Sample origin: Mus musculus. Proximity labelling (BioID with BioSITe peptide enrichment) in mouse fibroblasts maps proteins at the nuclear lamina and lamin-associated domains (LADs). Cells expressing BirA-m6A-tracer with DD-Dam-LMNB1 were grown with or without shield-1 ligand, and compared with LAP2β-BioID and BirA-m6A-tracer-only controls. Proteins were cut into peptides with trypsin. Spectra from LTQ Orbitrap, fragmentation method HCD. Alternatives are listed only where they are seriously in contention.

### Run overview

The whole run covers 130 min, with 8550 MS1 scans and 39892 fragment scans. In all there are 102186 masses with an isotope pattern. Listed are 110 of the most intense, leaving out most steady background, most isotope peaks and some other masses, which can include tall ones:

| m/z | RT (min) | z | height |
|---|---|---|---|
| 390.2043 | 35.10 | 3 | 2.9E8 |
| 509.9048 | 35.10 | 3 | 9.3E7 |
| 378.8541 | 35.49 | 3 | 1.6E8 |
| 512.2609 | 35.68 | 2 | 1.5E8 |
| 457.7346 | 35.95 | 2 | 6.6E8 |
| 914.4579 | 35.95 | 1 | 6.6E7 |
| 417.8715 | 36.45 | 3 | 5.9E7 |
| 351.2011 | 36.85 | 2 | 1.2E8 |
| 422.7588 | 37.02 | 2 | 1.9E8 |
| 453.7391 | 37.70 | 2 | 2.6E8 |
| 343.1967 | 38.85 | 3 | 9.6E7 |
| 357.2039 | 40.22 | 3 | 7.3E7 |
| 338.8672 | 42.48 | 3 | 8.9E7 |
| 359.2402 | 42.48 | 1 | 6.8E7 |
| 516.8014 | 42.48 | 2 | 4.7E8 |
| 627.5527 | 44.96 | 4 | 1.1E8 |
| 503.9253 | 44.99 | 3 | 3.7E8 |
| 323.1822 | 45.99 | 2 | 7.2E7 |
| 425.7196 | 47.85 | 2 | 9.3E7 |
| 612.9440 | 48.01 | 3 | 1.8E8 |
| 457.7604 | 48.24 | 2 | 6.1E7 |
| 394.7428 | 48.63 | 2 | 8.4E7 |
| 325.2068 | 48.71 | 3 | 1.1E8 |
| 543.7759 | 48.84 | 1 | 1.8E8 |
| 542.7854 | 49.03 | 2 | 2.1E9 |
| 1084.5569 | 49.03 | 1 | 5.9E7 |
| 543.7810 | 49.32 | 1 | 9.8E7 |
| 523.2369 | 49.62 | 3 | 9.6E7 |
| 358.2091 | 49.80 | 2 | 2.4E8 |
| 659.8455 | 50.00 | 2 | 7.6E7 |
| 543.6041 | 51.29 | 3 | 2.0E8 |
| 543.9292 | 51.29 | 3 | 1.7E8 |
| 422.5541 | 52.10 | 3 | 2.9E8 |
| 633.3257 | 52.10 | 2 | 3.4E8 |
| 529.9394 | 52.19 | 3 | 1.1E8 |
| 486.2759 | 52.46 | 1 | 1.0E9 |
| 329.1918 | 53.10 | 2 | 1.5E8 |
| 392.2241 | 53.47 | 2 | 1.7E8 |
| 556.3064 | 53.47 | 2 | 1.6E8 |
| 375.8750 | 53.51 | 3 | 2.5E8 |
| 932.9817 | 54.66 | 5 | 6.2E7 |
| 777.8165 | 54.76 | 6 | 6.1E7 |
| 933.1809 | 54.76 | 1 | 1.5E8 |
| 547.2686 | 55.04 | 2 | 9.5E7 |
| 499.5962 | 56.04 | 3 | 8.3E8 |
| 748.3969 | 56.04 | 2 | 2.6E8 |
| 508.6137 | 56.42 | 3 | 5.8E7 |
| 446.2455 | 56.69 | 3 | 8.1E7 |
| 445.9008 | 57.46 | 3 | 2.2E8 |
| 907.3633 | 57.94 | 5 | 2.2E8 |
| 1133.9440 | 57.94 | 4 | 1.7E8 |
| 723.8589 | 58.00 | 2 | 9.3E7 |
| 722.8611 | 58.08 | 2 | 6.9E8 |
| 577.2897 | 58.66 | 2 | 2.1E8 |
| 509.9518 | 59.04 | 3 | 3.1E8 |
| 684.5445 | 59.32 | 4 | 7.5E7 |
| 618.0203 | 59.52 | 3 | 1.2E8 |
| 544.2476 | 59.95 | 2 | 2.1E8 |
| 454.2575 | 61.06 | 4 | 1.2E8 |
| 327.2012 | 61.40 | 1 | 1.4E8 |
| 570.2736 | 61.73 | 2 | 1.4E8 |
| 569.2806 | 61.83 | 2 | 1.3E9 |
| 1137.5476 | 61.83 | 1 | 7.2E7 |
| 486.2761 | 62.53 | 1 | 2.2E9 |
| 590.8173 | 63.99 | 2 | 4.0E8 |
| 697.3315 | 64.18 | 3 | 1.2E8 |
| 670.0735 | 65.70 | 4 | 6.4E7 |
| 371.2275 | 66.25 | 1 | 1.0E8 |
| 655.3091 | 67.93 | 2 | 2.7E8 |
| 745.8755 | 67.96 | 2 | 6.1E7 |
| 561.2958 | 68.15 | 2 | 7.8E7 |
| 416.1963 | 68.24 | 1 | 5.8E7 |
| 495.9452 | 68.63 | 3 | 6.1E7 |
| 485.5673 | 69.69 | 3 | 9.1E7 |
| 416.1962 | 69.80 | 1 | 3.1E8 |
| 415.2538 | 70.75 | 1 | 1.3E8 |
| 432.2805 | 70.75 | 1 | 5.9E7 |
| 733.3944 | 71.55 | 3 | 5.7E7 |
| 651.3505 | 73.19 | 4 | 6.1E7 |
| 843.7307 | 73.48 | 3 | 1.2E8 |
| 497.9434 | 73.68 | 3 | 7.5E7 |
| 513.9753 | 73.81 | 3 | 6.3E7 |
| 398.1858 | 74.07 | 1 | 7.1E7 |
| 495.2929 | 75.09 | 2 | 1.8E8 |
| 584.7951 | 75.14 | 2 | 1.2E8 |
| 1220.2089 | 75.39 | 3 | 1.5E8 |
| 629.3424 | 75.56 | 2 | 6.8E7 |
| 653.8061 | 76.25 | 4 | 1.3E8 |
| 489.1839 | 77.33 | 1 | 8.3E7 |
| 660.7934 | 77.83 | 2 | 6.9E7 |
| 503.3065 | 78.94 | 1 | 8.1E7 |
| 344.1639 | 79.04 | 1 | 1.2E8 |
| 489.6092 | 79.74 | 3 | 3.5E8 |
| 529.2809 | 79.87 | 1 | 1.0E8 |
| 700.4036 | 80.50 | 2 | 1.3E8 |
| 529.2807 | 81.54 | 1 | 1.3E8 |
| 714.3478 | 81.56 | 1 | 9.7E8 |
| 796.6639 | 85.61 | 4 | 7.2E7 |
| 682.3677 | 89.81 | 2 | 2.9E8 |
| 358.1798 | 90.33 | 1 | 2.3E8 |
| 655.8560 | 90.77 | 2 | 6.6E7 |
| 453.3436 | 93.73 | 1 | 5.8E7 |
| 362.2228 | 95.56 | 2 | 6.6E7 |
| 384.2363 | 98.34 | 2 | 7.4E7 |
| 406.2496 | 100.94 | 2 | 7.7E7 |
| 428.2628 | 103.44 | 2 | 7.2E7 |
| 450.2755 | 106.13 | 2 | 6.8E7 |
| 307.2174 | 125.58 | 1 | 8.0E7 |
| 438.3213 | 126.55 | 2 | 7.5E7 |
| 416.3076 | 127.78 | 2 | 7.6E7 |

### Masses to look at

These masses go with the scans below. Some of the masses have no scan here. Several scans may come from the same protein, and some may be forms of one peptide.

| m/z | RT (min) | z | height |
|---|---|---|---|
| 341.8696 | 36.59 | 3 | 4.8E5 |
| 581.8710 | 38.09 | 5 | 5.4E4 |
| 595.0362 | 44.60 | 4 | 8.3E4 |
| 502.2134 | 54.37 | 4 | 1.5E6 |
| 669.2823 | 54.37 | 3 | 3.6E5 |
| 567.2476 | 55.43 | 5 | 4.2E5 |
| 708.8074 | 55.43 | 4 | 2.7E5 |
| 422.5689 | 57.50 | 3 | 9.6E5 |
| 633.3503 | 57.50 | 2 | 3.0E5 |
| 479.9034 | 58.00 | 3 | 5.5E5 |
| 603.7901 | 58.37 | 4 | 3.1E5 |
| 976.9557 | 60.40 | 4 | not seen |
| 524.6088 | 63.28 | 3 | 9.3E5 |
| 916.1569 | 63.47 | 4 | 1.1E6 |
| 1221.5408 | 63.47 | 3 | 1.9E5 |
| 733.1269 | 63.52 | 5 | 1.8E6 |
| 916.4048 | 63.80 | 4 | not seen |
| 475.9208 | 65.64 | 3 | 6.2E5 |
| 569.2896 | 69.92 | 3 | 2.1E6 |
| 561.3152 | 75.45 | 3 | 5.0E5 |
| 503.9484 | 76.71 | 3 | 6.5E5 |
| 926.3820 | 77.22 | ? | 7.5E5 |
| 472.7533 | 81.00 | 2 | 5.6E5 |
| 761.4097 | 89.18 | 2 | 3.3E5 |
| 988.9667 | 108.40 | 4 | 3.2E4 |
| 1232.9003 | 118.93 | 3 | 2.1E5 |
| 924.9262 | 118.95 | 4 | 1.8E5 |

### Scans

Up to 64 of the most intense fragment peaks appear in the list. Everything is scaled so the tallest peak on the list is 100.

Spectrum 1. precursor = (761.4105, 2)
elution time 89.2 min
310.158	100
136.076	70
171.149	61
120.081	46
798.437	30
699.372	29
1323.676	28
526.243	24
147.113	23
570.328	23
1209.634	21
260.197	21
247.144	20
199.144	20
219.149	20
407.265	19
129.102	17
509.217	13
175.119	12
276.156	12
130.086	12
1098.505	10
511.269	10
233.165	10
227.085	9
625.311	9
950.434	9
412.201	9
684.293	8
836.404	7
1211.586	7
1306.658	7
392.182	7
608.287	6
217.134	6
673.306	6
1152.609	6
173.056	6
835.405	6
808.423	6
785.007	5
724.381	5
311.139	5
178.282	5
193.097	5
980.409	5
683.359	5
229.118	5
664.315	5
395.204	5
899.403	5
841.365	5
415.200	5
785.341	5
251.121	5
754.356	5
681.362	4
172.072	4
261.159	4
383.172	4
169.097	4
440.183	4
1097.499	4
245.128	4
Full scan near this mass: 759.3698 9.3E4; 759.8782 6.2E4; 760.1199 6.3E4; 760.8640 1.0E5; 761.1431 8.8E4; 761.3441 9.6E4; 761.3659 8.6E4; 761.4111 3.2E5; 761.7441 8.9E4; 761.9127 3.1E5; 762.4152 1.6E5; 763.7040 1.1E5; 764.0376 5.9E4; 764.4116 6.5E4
Top hit: VVNGK[+226.0776]VEYFLK (strong, 90%)
Protein: Cbx3 protein (Cbx3, Q9DCC5)
Fragment annotation:
mz,ion
120.081,Imm-F
129.102,y1-H2O
130.086,y1-NH3
136.076,Imm-Y
147.113,y1
171.149,a2
172.072,NG internal
199.144,b2
229.118,VE internal
233.165,FL-CO internal
260.197,y2
261.159,FL internal
311.139,YF internal
392.182,VEY internal
407.265,y3
412.201,GK[+226.0776] internal
440.183,EYF internal
511.269,GK[+226.0776]V internal
526.243,NGK[+226.0776] internal
570.328,y4
625.311,VNGK[+226.0776] internal
681.362,y5-H2O
699.372,y5
724.381,b5
798.437,y6
1152.609,y7
1209.634,y8
1306.658,y9-NH3
1323.676,y9

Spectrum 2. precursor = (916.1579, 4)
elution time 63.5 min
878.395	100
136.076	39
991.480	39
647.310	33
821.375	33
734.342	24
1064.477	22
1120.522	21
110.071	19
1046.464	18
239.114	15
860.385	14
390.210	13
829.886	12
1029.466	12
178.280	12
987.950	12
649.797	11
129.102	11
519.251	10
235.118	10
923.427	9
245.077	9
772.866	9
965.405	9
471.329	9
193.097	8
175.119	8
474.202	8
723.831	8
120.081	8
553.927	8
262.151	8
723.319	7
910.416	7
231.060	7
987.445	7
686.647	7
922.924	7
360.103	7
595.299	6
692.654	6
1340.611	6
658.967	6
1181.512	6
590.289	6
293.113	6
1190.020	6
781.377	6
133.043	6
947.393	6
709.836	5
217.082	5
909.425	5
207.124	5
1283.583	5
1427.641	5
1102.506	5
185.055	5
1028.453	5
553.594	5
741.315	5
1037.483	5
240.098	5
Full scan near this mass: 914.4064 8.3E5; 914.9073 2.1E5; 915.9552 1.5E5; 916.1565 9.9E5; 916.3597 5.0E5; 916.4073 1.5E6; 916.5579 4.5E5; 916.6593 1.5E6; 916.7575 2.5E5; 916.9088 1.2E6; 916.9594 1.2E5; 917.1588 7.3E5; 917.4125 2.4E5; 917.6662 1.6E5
Top hit: HTQESGTHSVPHFVNWETC[+57.0215]SGYELGSSGAEQSR (very strong, 99%)
Protein: Nucleolar protein 11 (Nol11, Q8BJW5)
Fragment annotation:
mz,ion
110.071,Imm-H
120.081,Imm-F
133.043,Imm-C(cam)
136.076,Imm-Y
175.119,y1
207.124,PH-CO internal
217.082,ES internal
235.118,PH internal
239.114,b2
240.098,b4-NH3++
262.151,y2
293.113,YE internal
390.210,y3
474.202,b9-H2O++
519.251,y4
553.594,b15+++
553.927,b15+++ M+1
590.289,y5
595.299,PHFVN internal
647.310,y6
649.797,b12++
734.342,y7
741.315,b7
772.866,b14++
781.377,PHFVNW internal
821.375,y8
829.886,b15++
860.385,y9-H2O
878.395,y9
922.924,b16++
923.427,b16++ M+1
947.393,b9-H2O
965.405,b9
987.445,b17++
987.950,b17++ M+1
991.480,y10
1029.466,b18-NH3++
1046.464,b10-H2O
1064.477,b10
1102.506,y11-H2O
1120.522,y11
1190.020,b21++
1283.583,y12
1340.611,y13
1427.641,y14

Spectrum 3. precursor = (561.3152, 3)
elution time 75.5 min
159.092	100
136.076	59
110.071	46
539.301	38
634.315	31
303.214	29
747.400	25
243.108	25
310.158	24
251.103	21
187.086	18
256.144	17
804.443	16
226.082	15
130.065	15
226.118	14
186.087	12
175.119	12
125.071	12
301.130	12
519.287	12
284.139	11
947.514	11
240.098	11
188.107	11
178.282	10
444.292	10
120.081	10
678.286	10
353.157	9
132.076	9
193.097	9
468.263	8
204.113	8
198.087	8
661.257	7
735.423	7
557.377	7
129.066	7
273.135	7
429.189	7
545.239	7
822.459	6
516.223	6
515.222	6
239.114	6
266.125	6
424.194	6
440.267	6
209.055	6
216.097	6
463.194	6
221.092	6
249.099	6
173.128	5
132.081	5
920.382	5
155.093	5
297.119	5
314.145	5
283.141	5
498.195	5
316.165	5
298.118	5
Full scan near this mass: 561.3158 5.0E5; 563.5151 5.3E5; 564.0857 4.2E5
Top hit: K[+226.0776]LAPVSLLDTDKR (strong, 90%)
Protein: Protein AATF (Aatf, Q9JKX4)
Fragment annotation:
mz,ion
175.119,y1
303.214,y2
440.267,a2
468.263,b2
519.287,y4
539.301,b3
634.315,y5
735.423,b5
747.400,y6
804.443,b6-H2O
822.459,b6
947.514,y8

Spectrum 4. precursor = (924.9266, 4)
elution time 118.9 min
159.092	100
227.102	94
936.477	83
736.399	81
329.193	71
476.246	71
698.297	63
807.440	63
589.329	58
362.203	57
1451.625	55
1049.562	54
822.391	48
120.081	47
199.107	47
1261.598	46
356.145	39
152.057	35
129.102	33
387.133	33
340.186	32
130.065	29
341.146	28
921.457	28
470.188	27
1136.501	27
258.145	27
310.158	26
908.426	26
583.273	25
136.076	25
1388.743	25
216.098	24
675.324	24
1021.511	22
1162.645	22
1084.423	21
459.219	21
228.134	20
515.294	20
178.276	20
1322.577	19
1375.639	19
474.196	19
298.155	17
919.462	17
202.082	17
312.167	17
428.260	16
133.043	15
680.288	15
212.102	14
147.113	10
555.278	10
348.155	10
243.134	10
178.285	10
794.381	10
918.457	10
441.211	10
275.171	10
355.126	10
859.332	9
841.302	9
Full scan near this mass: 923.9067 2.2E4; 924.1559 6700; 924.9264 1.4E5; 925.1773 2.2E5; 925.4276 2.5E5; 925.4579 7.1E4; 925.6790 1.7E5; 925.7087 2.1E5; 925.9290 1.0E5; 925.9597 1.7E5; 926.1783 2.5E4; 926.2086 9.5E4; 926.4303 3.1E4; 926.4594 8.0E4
Top hit: WKGFTDADNTWEPEENLDC[+57.0215]PELIEAFLNSQK (strong, 90%)
Protein: Cbx3 protein (Cbx3, Q9DCC5)
Fragment annotation:
mz,ion
120.081,Imm-F
129.102,y1-H2O
133.043,Imm-C(cam)
147.113,y1
159.092,Imm-W
199.107,EP-CO internal
202.082,NS internal
216.098,NT internal
227.102,EP internal
228.134,NL internal
243.134,EL internal
258.145,y2-NH3
275.171,y2
298.155,b2-NH3
340.186,PEL internal
348.155,EAF internal
356.145,EPE internal
362.203,y3
387.133,C[+57.0215]PE internal
459.219,y4-NH3
470.188,PEEN internal
476.246,y4
583.273,PEENL internal
589.329,y5
698.297,PEENLD internal
736.399,y6
807.440,y7
936.477,y8
1049.562,y9
1136.501,b10
1162.645,y10
1322.577,b11
1388.743,y12
1451.625,b12

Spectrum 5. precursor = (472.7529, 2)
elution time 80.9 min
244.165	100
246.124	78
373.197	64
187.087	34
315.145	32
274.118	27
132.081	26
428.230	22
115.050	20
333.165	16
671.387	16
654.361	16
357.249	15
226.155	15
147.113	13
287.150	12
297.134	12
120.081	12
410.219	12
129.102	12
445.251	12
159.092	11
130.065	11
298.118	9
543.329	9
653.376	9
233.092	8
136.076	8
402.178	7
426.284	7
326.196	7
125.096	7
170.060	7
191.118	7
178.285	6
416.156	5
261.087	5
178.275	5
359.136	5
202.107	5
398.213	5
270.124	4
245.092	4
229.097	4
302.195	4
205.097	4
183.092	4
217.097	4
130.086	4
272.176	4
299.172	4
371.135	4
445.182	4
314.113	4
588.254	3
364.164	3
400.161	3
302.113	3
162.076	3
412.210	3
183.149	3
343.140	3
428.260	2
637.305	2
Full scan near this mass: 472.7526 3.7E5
Top hit: SWQWLPK (very strong, 99%)
Protein: Bromodomain-containing protein 1 (Brd1, G5E8P1)
Fragment annotation:
mz,ion
129.102,y1-H2O
130.086,y1-NH3
147.113,y1
159.092,Imm-W
226.155,y2-H2O
244.165,y2
246.124,a2
274.118,b2
357.249,y3
402.178,b3
428.230,QWL internal
543.329,y4
588.254,b4
654.361,y5-NH3
671.387,y5

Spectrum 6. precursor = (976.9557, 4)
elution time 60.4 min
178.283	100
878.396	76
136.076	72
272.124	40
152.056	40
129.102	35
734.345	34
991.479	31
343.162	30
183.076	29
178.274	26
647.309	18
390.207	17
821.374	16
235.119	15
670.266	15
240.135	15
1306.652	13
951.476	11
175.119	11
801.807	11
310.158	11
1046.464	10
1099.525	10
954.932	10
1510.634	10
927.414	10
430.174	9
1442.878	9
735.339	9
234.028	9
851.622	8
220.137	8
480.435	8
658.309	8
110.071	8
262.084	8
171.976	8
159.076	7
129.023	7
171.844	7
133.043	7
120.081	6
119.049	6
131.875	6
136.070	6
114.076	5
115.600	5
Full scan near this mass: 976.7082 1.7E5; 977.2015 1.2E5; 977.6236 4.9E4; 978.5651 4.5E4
Top hit: LKHTQESGTHSVPHFVNWETC[+57.0215]SGYELGSSGAEQSR picked at isotope +2 (weak, 55%); none of these (weak, 45%)
Protein: Nucleolar protein 11 (Nol11, Q8BJW5), if the peptide is right
Fragment annotation:
mz,ion
110.071,Imm-H
120.081,Imm-F
133.043,Imm-C(cam)
136.076,Imm-Y
175.119,y1
390.207,y3
430.174,NWE internal
647.309,y6
734.345,y7
821.374,y8
878.396,y9
991.479,y10
1099.525,b19-NH3++

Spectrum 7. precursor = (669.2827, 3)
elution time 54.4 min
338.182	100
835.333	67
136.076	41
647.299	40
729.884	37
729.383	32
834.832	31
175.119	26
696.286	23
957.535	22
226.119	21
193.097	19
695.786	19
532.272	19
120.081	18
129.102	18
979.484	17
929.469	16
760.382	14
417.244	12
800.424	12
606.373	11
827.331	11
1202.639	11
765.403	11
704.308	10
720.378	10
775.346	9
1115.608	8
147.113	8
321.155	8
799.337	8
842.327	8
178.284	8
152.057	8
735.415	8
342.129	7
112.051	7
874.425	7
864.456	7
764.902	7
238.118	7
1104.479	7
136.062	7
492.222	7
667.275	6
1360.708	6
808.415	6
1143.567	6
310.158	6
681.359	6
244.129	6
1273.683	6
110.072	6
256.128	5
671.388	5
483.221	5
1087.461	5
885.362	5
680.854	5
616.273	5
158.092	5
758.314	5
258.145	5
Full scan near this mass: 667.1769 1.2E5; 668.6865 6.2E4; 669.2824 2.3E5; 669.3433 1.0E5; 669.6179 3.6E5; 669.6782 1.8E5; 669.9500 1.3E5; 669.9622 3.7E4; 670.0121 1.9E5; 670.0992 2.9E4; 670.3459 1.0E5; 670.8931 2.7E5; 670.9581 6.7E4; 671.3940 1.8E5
Top hit: GYDRGYDRYEDYDYR (strong, 90%)
Protein: Transformer-2 protein homolog alpha (Tra2a, Q6PFR5)
Fragment annotation:
mz,ion
136.076,Imm-Y
158.092,y1-NH3
175.119,y1
193.097,a2
321.155,y2-NH3
338.182,y2
492.222,b4
616.273,y4
695.786,b11++
696.286,b11++ M+1
799.337,a7
827.331,b7
834.832,b13++
842.327,y6-H2O
Likely co-fragmented peptide: TSGRVAVEEVDEEGKFVR [z=3] - y5 606.373, b7 671.388, y6 735.415, b8 800.424, y7 864.456, b9 929.469, y8 979.484, b11 1143.567

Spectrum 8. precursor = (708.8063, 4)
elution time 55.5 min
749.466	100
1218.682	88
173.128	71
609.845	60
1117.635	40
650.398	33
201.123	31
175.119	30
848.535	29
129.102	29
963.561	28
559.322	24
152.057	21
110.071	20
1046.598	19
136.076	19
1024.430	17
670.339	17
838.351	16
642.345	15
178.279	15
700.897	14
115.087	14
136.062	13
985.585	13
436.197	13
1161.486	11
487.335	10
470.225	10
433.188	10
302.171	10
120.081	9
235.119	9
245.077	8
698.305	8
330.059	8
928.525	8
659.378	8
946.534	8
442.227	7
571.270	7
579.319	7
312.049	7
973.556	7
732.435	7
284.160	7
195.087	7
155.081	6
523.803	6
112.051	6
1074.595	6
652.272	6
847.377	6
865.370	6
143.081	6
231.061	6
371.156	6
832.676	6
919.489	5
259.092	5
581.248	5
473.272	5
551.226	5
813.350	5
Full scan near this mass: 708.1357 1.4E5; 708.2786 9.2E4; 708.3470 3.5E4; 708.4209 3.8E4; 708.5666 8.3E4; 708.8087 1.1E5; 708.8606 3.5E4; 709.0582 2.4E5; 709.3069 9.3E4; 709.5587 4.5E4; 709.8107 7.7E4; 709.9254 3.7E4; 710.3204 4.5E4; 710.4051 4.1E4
Top hit: AAPVHTGEEDAEETPHHWWTDTC[+57.0215]R (strong, 90%)
Protein: Processing of 1, ribonuclease P/MRP family, (S. cerevisiae) (Pop1, Q8K205)
Fragment annotation:
mz,ion
110.071,Imm-H
115.087,a2
143.081,b2
175.119,y1
436.197,y3
551.226,y4
581.248,y8++
652.272,y5
698.305,y10++
813.350,y12++
838.351,y6
1024.430,y7
1161.486,y8

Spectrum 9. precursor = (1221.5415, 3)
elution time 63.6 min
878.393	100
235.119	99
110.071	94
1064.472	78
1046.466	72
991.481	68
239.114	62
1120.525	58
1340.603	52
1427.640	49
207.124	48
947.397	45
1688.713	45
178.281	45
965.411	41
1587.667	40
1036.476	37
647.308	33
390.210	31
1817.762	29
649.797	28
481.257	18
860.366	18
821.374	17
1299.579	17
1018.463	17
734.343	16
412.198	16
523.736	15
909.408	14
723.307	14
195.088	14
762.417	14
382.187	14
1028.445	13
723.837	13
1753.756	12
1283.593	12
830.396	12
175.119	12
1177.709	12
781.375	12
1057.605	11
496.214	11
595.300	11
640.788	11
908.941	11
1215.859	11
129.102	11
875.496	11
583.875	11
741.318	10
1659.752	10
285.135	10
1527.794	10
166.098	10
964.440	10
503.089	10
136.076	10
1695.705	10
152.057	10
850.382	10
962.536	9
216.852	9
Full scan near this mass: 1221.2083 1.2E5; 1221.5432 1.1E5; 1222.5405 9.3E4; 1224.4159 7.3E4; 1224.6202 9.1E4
Top hit: HTQESGTHSVPHFVNWETC[+57.0215]SGYELGSSGAEQSR picked at isotope +1 (very strong, 98%)
Protein: Nucleolar protein 11 (Nol11, Q8BJW5)
Fragment annotation:
mz,ion
110.071,Imm-H
136.076,Imm-Y
175.119,y1
207.124,PH-CO internal
235.119,PH internal
239.114,b2
285.135,HF internal
382.187,PHF internal
390.210,y3
481.257,VPHF internal
496.214,b4
523.736,b10-H2O++
595.300,PHFVN internal
640.788,b12-H2O++
647.308,y6
649.797,b12++
723.307,b7-H2O
734.343,y7
741.318,b7
781.375,PHFVNW internal
821.374,y8
860.366,b8-H2O
878.393,y9
947.397,b9-H2O
965.411,b9
991.481,y10
1036.476,a10
1046.466,b10-H2O
1064.472,b10
1120.525,y11
1283.593,y12
1299.579,y23++
1340.603,y13
1427.640,y14
1587.667,y15
1688.713,y16
1753.756,y32-H2O++
1817.762,y17

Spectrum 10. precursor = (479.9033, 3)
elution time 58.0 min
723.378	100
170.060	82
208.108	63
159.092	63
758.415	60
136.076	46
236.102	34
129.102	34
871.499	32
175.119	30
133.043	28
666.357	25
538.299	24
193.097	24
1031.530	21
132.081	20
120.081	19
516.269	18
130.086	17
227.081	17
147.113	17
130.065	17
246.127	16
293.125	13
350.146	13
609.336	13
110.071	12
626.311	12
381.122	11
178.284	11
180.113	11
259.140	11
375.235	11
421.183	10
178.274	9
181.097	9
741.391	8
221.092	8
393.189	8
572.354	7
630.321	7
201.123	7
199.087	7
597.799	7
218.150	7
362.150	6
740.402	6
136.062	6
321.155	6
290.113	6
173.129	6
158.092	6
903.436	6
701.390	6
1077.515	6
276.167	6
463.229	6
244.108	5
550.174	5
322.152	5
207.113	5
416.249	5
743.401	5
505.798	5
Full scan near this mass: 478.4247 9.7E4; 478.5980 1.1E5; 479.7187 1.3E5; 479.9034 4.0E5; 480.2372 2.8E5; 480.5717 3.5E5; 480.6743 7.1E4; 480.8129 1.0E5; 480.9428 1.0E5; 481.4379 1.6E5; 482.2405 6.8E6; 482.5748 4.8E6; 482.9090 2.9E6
Top hit: WGYC[+57.0215]LGERPTAK (very strong, 99%)
Protein: Processing of 1, ribonuclease P/MRP family, (S. cerevisiae) (Pop1, Q8K205)
Fragment annotation:
mz,ion
129.102,y1-H2O
130.086,y1-NH3
133.043,Imm-C(cam)
136.076,Imm-Y
147.113,y1
159.092,Imm-W
201.123,y2-NH3
218.150,y2
244.108,b2
381.122,GYC[+57.0215] internal
416.249,y4
516.269,y9++
572.354,y5
597.799,y10++
626.311,y11++
701.390,y6
740.402,y7-H2O
741.391,y7-NH3
758.415,y7
871.499,y8
1031.530,y9

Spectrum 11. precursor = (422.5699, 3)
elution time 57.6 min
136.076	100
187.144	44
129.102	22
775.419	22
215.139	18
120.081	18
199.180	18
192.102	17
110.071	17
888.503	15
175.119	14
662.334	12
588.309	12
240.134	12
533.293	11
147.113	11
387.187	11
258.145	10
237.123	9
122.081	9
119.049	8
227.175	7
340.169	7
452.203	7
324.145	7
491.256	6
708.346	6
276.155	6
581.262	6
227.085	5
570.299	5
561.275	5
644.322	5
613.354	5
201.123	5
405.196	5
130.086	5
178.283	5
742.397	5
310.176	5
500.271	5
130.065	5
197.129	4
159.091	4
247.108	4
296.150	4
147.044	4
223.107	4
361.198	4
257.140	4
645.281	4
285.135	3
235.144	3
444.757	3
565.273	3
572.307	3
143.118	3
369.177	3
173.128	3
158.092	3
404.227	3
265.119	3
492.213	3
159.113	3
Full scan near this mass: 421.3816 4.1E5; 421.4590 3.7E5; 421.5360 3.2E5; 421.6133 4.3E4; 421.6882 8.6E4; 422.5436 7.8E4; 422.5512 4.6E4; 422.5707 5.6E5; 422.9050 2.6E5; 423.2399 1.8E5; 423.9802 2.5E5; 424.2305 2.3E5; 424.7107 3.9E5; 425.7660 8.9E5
Top hit: YTLLLEKEEK (very strong, 99%)
Protein: Nucleolar protein 11 (Nol11, Q8BJW5)
Fragment annotation:
mz,ion
129.102,y1-H2O
130.086,y1-NH3
136.076,Imm-Y
147.113,y1
237.123,a2
247.108,b2-H2O
258.145,y2-H2O
265.119,b2
276.155,y2
387.187,y3-H2O
405.196,y3
444.757,y7++
500.271,LEKE internal
533.293,y4
644.322,y5-H2O
662.334,y5
775.419,y6
888.503,y7

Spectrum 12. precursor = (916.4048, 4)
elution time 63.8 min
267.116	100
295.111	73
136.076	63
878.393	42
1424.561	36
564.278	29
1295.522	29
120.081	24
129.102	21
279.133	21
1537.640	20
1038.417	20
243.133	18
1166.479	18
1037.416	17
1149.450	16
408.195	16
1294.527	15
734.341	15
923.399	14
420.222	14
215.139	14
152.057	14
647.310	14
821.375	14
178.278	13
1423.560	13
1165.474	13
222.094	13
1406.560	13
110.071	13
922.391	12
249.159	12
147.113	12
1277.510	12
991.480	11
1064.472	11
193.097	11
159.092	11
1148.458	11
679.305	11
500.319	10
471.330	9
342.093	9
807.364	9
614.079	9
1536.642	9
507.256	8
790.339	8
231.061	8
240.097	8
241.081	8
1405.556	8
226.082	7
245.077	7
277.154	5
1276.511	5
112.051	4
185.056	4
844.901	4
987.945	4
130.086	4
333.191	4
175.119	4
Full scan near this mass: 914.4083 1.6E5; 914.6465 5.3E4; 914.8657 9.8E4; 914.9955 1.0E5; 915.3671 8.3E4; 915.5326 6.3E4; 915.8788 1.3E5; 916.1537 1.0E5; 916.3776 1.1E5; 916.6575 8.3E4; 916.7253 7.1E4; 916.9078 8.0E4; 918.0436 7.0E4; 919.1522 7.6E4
Top hit: HTQESGTHSVPHFVN[+0.9840]WETC[+57.0215]SGYELGSSGAEQSR (weak, 45%); HTQESGTHSVPHFVNWETC[+57.0215]SGYELGSSGAEQSR picked at isotope +1 (weak, 40%)
Protein: Nucleolar protein 11 (Nol11, Q8BJW5)
Fragment annotation, assuming the first:
mz,ion
110.071,Imm-H
120.081,Imm-F
136.076,Imm-Y
159.092,Imm-W
175.119,y1
240.097,b4-NH3++
647.310,y6
734.341,y7
821.375,y8
878.393,y9
987.945,b17++
991.480,y10
1064.472,b10

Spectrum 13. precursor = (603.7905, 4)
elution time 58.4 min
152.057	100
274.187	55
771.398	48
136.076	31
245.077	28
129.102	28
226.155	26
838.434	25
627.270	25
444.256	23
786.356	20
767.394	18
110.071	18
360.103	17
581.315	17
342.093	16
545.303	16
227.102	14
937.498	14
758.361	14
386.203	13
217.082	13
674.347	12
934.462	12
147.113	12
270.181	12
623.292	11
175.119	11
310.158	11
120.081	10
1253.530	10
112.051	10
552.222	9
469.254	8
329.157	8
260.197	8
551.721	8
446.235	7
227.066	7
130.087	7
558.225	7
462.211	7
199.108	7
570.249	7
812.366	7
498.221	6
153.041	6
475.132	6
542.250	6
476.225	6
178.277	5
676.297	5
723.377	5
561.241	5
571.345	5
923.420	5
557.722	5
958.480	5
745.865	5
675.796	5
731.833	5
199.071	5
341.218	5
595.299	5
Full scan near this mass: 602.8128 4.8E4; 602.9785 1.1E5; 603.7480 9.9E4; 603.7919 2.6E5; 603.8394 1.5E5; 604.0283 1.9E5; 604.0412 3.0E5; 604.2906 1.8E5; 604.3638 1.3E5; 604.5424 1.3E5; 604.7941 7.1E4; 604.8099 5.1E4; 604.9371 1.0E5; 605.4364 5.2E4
Top hit: RGDFFYHSENPKYPEVGDVR (very strong, 99%)
Protein: Transmembrane protein 43 (Tmem43, Q9DBS1)
Fragment annotation:
mz,ion
110.071,Imm-H
120.081,Imm-F
136.076,Imm-Y
175.119,y1
274.187,y2
329.157,b3
386.203,y7++
446.235,y4
462.211,b7++
476.225,b4
498.221,PEVGD internal
545.303,y5
561.241,b9-H2O++
570.249,b9++
595.299,a5
623.292,b5
627.270,b10++
674.347,y6
675.796,b11++
676.297,b11++ M+1
758.361,a6
771.398,y7
786.356,b6
812.366,b13-H2O++
923.420,b7
934.462,y8
1253.530,b10

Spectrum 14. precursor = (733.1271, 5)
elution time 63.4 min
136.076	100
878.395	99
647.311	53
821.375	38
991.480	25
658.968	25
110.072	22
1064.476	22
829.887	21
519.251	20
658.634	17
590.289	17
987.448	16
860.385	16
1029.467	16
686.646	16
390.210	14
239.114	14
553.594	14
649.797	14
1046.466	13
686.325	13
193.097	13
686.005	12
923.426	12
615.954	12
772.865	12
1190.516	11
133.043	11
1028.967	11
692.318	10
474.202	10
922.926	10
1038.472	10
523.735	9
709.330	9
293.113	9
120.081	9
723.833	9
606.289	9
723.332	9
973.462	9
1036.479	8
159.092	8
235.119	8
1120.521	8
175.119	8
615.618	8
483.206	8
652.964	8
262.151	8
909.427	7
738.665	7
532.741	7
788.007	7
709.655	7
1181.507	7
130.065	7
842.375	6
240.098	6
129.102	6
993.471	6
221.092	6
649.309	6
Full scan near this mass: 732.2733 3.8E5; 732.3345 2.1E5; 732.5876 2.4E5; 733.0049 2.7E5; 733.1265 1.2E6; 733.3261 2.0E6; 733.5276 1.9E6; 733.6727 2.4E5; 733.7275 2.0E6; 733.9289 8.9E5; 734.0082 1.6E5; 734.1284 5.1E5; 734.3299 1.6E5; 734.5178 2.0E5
Same neutral mass as scan 2, in a different charge state and at about the same time. Shared peaks include scan 2's y3, y4, y5, y6, y8, y9, y10 and y11.
Top hit: HTQESGTHSVPHFVNWETC[+57.0215]SGYELGSSGAEQSR (very strong, 99%)
Protein: Nucleolar protein 11 (Nol11, Q8BJW5)
Fragment annotation:
mz,ion
110.072,Imm-H
120.081,Imm-F
133.043,Imm-C(cam)
136.076,Imm-Y
159.092,Imm-W
175.119,y1
193.097,GY-CO internal
221.092,GY internal
235.119,PH internal
239.114,b2
240.098,b4-NH3++
262.151,y2
293.113,YE internal
390.210,y3
474.202,b9-H2O++
483.206,b9++
519.251,y4
523.735,b10-H2O++
532.741,b10++
553.594,b15+++
590.289,y5
615.618,b16+++
615.954,b16+++ M+1
647.311,y6
649.797,b12++
658.634,b17+++
658.968,b17+++ M+1
692.318,b18+++
723.332,b13++
723.833,b13++ M+1
772.865,b14++
821.375,y8
829.887,b15++
860.385,y9-H2O
878.395,y9
922.926,b16++
923.426,b16++ M+1
973.462,y10-H2O
987.448,b17++
991.480,y10
1028.967,b18-H2O++
1029.467,b18-NH3++
1036.479,a10
1046.466,b10-H2O
1064.476,b10
1120.521,y11
1181.507,b21-NH3++

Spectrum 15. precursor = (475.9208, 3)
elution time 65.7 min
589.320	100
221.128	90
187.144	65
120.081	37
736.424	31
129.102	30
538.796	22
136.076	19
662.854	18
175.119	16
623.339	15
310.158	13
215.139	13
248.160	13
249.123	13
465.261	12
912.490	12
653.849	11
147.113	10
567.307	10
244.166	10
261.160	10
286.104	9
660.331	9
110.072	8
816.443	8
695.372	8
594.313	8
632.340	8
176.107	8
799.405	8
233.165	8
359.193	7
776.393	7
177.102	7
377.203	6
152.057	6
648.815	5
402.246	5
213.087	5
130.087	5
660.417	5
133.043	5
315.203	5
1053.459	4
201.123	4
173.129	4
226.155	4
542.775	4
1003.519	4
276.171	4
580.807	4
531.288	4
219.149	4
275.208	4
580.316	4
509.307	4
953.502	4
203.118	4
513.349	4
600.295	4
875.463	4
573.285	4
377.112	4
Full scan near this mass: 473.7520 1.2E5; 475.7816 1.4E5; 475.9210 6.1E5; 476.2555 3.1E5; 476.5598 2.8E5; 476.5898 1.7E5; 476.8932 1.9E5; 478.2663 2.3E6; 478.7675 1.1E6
Top hit: TFTFLREEVQR (very strong, 99%)
Protein: V-type proton ATPase subunit a (Tcirg1, Q91W06)
Fragment annotation:
mz,ion
120.081,Imm-F
175.119,y1
221.128,a2
233.165,FL-CO internal
249.123,b2
261.160,FL internal
402.246,y3
465.261,y7++
531.288,y4
538.796,y8++
580.316,y9-H2O++
580.807,y9-NH3++
589.320,y9++
653.849,y10-H2O++
660.331,y5
662.854,y10++
799.405,y6-NH3
912.490,y7-NH3

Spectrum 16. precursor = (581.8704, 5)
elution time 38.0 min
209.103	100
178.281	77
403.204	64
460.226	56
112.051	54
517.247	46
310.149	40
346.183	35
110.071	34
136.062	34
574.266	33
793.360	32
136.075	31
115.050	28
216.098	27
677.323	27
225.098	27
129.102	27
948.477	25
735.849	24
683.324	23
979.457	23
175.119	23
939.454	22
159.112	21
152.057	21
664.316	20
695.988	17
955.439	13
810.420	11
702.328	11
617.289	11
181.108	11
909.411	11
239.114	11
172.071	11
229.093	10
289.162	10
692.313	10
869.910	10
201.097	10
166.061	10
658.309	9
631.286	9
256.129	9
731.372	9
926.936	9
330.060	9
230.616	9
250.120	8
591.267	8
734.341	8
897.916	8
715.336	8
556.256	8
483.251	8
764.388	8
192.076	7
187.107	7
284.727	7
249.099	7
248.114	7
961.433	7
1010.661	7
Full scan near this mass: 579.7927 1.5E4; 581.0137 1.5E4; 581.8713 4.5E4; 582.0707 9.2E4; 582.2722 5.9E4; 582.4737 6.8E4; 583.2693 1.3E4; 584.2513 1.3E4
Top hit: AHTPTPGIYMGRPTHSGGGGGGGGGGGGGGGGGGR (strong, 90%)
Protein: a variant or close relative of Transformer-2 protein homolog alpha (Tra2a, Q6PFR5)
Fragment annotation:
mz,ion
110.071,Imm-H
136.075,Imm-Y
172.071,GGG internal
175.119,y1
181.108,a2
209.103,b2
229.093,GGGG internal
230.616,y6++
256.129,TPG internal
289.162,y3
310.149,b3
346.183,y4
403.204,y5
460.226,y6
517.247,y7
574.266,y8
631.286,y9

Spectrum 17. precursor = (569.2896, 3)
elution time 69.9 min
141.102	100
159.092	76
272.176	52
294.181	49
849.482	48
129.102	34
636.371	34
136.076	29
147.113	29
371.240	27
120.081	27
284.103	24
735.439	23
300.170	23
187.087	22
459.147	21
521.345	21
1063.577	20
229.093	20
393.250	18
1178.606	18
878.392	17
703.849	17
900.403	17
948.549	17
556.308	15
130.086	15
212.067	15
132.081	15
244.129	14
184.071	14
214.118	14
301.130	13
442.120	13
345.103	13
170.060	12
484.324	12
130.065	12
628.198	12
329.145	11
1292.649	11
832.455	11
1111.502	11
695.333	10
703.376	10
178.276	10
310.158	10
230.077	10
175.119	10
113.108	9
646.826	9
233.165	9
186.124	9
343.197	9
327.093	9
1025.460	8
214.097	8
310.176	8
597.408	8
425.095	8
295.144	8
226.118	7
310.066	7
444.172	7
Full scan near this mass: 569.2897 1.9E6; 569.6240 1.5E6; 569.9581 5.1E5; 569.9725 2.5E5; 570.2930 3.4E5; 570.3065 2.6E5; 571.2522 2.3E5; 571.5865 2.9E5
Top hit: IWNNDDVNVDKVFK (very strong, 99%)
Protein: Nucleolar protein 11 (Nol11, Q8BJW5)
Fragment annotation:
mz,ion
120.081,Imm-F
129.102,y1-H2O
130.086,y1-NH3
147.113,y1
159.092,Imm-W
186.124,VN-CO internal
214.118,VN internal
229.093,NN internal
230.077,ND internal
244.129,DK internal
272.176,a2
294.181,y2
300.170,b2
301.130,WN internal
310.176,y5-NH3++
329.145,DVN internal
343.197,VDK internal
345.103,NDD internal
393.250,y3
444.172,NDDV internal
459.147,NNDD internal
521.345,y4
636.371,y5
646.826,y11++
695.333,y12-NH3++
703.849,y12++
735.439,y6
832.455,y7-NH3
849.482,y7
948.549,y8
1063.577,y9
1178.606,y10
1292.649,y11
Likely co-fragmented peptide: FINHLC[+57.0215]DPNIIPVR [z=3] - y1 175.119, y3 371.240, y4 484.324, y5 597.408, b7 900.403, b9 1111.502

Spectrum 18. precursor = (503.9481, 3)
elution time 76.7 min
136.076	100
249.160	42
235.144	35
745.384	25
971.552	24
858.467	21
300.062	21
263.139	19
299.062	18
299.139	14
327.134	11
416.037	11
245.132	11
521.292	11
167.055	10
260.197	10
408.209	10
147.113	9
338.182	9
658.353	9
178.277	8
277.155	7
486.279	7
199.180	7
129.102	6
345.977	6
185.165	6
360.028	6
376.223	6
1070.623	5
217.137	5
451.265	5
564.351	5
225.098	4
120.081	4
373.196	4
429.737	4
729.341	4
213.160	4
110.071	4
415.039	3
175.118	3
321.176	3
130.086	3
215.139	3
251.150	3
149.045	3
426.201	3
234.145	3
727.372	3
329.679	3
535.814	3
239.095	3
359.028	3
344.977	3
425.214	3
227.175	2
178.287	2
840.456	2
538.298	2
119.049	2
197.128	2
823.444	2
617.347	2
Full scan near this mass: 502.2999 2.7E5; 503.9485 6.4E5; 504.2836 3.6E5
Top hit: LYYVLLSHLSSSK (very strong, 99%)
Protein: AP-5 complex subunit beta-1 (Ap5b1, Q3TAP4)
Fragment annotation:
mz,ion
110.071,Imm-H
129.102,y1-H2O
130.086,y1-NH3
136.076,Imm-Y
147.113,y1
185.165,VL-CO internal
199.180,LL-CO internal
213.160,VL internal
225.098,SH internal
227.175,LL internal
234.145,y2
235.144,YV-CO internal
249.160,a2
251.150,HL internal
263.139,YV internal
277.155,b2
299.139,YY-CO internal
321.176,y3
327.134,YY internal
329.679,y6++
338.182,LSH internal
373.196,y7++
376.223,YVL internal
408.209,y4
425.214,SHLS internal
426.201,YYV internal
429.737,y8++
451.265,LLSH internal
486.279,y9++
521.292,y5
535.814,y10++
617.347,y11++
658.353,y6
727.372,y7-H2O
745.384,y7
840.456,y8-H2O
858.467,y8
971.552,y9
1070.623,y10

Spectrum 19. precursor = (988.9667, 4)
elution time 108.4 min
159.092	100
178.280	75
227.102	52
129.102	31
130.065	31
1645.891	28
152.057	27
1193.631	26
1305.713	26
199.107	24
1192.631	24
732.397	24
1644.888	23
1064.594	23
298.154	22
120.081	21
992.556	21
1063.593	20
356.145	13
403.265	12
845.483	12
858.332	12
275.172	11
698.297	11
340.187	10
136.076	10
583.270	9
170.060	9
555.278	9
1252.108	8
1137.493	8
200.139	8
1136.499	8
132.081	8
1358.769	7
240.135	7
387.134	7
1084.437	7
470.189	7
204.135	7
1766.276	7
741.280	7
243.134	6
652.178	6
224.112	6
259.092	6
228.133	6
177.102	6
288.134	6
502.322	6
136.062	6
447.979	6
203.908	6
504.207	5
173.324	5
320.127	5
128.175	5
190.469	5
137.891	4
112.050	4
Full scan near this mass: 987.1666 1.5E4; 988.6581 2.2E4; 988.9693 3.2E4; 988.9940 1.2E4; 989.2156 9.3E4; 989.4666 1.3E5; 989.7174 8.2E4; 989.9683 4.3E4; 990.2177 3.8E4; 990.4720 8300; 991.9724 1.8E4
Relative to scan 4, this peptide measures about 256.16 Da heavier. Shared peaks include scan 4's b10. Moved by the same mass: that scan's y1 to 403.265 (y4 here), y4 to 732.397 (y7 here), y5 to 845.483 (y8 here), y6 to 992.556 (y9 here), y7 to 1063.593 (y10 here).
Top hit: WKGFTDADNTWEPEENLDC[+57.0215]PELIEAFLNSQKAGK (strong, 90%)
Protein: Cbx3 protein (Cbx3, Q9DCC5)
Fragment annotation:
mz,ion
120.081,Imm-F
129.102,y1-H2O
159.092,Imm-W
204.135,y2
275.172,y3
298.154,b2-NH3
340.187,PEL internal
356.145,EPE internal
387.134,C[+57.0215]PE internal
403.265,y4
470.189,PEEN internal
583.270,PEENL internal
698.297,PEENLD internal
732.397,y7
845.483,y8
992.556,y9
1063.593,y10
1064.594,y10 M+1
1136.499,b10
1137.493,b10 M+1
1192.631,y11
1193.631,y11 M+1
1305.713,y12
1644.888,y15
1645.891,y15 M+1

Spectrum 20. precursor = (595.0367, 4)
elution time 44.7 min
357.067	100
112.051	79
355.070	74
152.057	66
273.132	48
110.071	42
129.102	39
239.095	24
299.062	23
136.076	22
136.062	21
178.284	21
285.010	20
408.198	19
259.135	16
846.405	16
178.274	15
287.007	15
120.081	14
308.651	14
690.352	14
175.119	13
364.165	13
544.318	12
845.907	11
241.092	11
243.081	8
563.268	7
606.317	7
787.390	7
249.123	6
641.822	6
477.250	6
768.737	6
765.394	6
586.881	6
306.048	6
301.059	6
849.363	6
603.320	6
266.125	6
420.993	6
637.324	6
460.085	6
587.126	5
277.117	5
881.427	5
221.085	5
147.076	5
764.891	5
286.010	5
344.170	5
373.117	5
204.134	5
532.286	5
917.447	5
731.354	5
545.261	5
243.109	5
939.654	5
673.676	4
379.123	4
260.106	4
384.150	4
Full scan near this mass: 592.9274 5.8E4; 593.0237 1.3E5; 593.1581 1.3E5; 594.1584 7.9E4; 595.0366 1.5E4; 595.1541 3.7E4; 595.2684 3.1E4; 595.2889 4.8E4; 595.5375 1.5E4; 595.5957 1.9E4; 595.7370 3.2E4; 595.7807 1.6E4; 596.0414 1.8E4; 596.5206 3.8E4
Top hit: HQAAHAAAGTPRPVYPC[+57.0215]DLC[+57.0215]GK (strong, 90%)
Protein: Zinc finger protein 865 (Znf865, Q3U3I9)
Fragment annotation:
mz,ion
110.071,Imm-H
129.102,y1-H2O
136.076,Imm-Y
204.134,y2
266.125,b2
273.132,b5++
308.651,b6++
344.170,b7++
364.165,y3
373.117,PC[+57.0215]D internal
408.198,b4
477.250,y4
545.261,b5
731.354,y12++
764.891,b15++
765.394,b15++ M+1
845.907,y15++
846.405,y15++ M+1
849.363,y7
881.427,y16++

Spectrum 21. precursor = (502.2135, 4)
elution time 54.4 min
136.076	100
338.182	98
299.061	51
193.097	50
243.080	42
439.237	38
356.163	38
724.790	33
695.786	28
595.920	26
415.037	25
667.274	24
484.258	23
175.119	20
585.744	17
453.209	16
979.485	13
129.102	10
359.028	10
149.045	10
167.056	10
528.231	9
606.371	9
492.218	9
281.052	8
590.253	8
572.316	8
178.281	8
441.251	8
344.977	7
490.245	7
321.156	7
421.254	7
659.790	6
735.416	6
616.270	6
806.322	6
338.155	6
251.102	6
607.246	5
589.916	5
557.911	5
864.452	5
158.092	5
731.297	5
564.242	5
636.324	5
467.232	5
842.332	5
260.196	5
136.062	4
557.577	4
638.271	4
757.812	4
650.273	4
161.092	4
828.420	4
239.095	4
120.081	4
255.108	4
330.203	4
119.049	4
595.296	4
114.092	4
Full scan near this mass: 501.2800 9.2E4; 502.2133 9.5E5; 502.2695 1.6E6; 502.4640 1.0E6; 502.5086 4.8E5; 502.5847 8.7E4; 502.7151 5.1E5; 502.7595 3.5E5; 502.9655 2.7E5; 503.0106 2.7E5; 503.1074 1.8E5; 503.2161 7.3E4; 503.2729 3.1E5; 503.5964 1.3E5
Same neutral mass as scan 7, at another charge and at about the same time. Recurring here: scan 7's b4, b11++, y1, y2 and y4.
Top hit: GYDRGYDRYEDYDYR (very strong, 99%)
Protein: Transformer-2 protein homolog alpha (Tra2a, Q6PFR5)
Fragment annotation:
mz,ion
136.076,Imm-Y
158.092,y1-NH3
175.119,y1
193.097,a2
321.156,y2-NH3
338.182,y2
453.209,y3
492.218,b4
557.577,y12+++
557.911,y12+++ M+1
564.242,DRYE internal
590.253,y8++
595.920,y13+++
616.270,y4
638.271,b10++
650.273,y14+++
695.786,b11++
731.297,y5
757.812,y11++
842.332,y6-H2O
Likely co-fragmented peptide: TSGRVAVEEVDEEGKFVR [z=4] - y3 421.254, b6 572.316, y5 606.371, y6 735.416, y7 864.452, y8 979.485

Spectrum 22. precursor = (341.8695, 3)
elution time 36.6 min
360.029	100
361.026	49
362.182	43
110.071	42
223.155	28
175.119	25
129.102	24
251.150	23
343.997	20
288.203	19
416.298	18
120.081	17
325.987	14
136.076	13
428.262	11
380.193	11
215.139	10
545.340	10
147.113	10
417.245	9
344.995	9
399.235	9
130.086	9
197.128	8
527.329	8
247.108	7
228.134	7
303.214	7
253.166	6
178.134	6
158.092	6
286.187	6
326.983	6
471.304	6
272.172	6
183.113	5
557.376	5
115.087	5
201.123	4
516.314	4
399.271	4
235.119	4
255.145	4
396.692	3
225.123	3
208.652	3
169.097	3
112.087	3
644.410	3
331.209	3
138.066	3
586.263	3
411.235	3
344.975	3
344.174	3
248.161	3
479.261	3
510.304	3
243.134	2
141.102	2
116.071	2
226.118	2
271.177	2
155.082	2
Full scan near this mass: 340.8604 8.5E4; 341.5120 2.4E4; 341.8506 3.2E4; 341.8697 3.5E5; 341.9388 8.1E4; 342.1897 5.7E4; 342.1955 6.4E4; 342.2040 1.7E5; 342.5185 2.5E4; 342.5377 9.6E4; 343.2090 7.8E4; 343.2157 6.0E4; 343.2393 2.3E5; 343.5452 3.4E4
Top hit: HIEVELRK (very strong, 99%)
Protein: Nucleolar protein 11 (Nol11, Q8BJW5)
Fragment annotation:
mz,ion
110.071,Imm-H
112.087,Imm-R-NH3
129.102,y1-H2O
130.086,y1-NH3
147.113,y1
208.652,y3++
223.155,a2
251.150,b2
286.187,y2-NH3
303.214,y2
362.182,b3-H2O
380.193,b3
399.235,ELR internal
399.271,y3-NH3
416.298,y3
479.261,b4
527.329,y4-H2O
545.340,y4
644.410,y5

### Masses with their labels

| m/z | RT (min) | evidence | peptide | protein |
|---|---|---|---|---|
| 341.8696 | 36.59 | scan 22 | HIEVELRK | Nol11 |
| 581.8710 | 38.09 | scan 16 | AHTPTPGIYMGRPTHSGGGGGGGGGGGGGGGGGGR | a variant or close relative of Tra2a |
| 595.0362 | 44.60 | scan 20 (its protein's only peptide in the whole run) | HQAAHAAAGTPRPVYPC[+57.0215]DLC[+57.0215]GK | Znf865 (rests on one peptide) |
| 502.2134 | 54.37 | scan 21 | GYDRGYDRYEDYDYR | Tra2a |
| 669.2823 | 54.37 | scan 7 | GYDRGYDRYEDYDYR | Tra2a |
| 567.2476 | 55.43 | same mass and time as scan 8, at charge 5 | AAPVHTGEEDAEETPHHWWTDTC[+57.0215]R | Pop1 |
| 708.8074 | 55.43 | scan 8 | AAPVHTGEEDAEETPHHWWTDTC[+57.0215]R | Pop1 |
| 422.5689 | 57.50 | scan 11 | YTLLLEKEEK | Nol11 |
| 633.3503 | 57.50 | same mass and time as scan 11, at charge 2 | YTLLLEKEEK | Nol11 |
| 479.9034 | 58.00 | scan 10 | WGYC[+57.0215]LGERPTAK | Pop1 |
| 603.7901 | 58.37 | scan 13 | RGDFFYHSENPKYPEVGDVR | Tmem43 |
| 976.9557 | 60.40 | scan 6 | LKHTQESGTHSVPHFVNWETC[+57.0215]SGYELGSSGAEQSR picked at isotope +2 (uncertain) | Nol11, if the peptide is right |
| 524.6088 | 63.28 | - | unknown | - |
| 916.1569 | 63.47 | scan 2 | HTQESGTHSVPHFVNWETC[+57.0215]SGYELGSSGAEQSR | Nol11 |
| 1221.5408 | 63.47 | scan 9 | HTQESGTHSVPHFVNWETC[+57.0215]SGYELGSSGAEQSR picked at isotope +1 | Nol11 |
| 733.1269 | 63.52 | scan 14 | HTQESGTHSVPHFVNWETC[+57.0215]SGYELGSSGAEQSR | Nol11 |
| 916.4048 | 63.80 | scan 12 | HTQESGTHSVPHFVN[+0.9840]WETC[+57.0215]SGYELGSSGAEQSR (uncertain) | Nol11 |
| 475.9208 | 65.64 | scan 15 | TFTFLREEVQR | Tcirg1 |
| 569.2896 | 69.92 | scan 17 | IWNNDDVNVDKVFK | Nol11 |
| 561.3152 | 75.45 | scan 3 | K[+226.0776]LAPVSLLDTDKR | Aatf |
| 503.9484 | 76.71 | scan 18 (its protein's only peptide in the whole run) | LYYVLLSHLSSSK | Ap5b1 (rests on one peptide) |
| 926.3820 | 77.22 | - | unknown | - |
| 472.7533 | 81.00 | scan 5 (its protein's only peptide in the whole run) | SWQWLPK | Brd1 (rests on one peptide) |
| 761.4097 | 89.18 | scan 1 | VVNGK[+226.0776]VEYFLK | Cbx3 |
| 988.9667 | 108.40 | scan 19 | WKGFTDADNTWEPEENLDC[+57.0215]PELIEAFLNSQKAGK | Cbx3 |
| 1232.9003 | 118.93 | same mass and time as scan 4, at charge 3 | WKGFTDADNTWEPEENLDC[+57.0215]PELIEAFLNSQK | Cbx3 |
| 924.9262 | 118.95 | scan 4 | WKGFTDADNTWEPEENLDC[+57.0215]PELIEAFLNSQK | Cbx3 |

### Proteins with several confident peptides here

- Scans 1, 4 and 19: 3 peptides of Cbx3 protein (Cbx3, Q9DCC5). These scans cover residues 40-84 of its 183 residues.
- Scans 2, 9, 11, 12, 14, 17 and 22: 4 peptides of Nucleolar protein 11 (Nol11, Q8BJW5). These scans cover residues 89-102, 192-201, 347-379 and 411-418 of its 723 residues. Scan 6 may belong here too.
- Scans 7, 16 and 21: 2 peptides of Transformer-2 protein homolog alpha (Tra2a, Q6PFR5) or of its close relatives.
- Scans 8 and 10: 2 peptides of Processing of 1, ribonuclease P/MRP family, (S. cerevisiae) (Pop1, Q8K205). These scans cover residues 218-229 and 449-472 of its 1045 residues.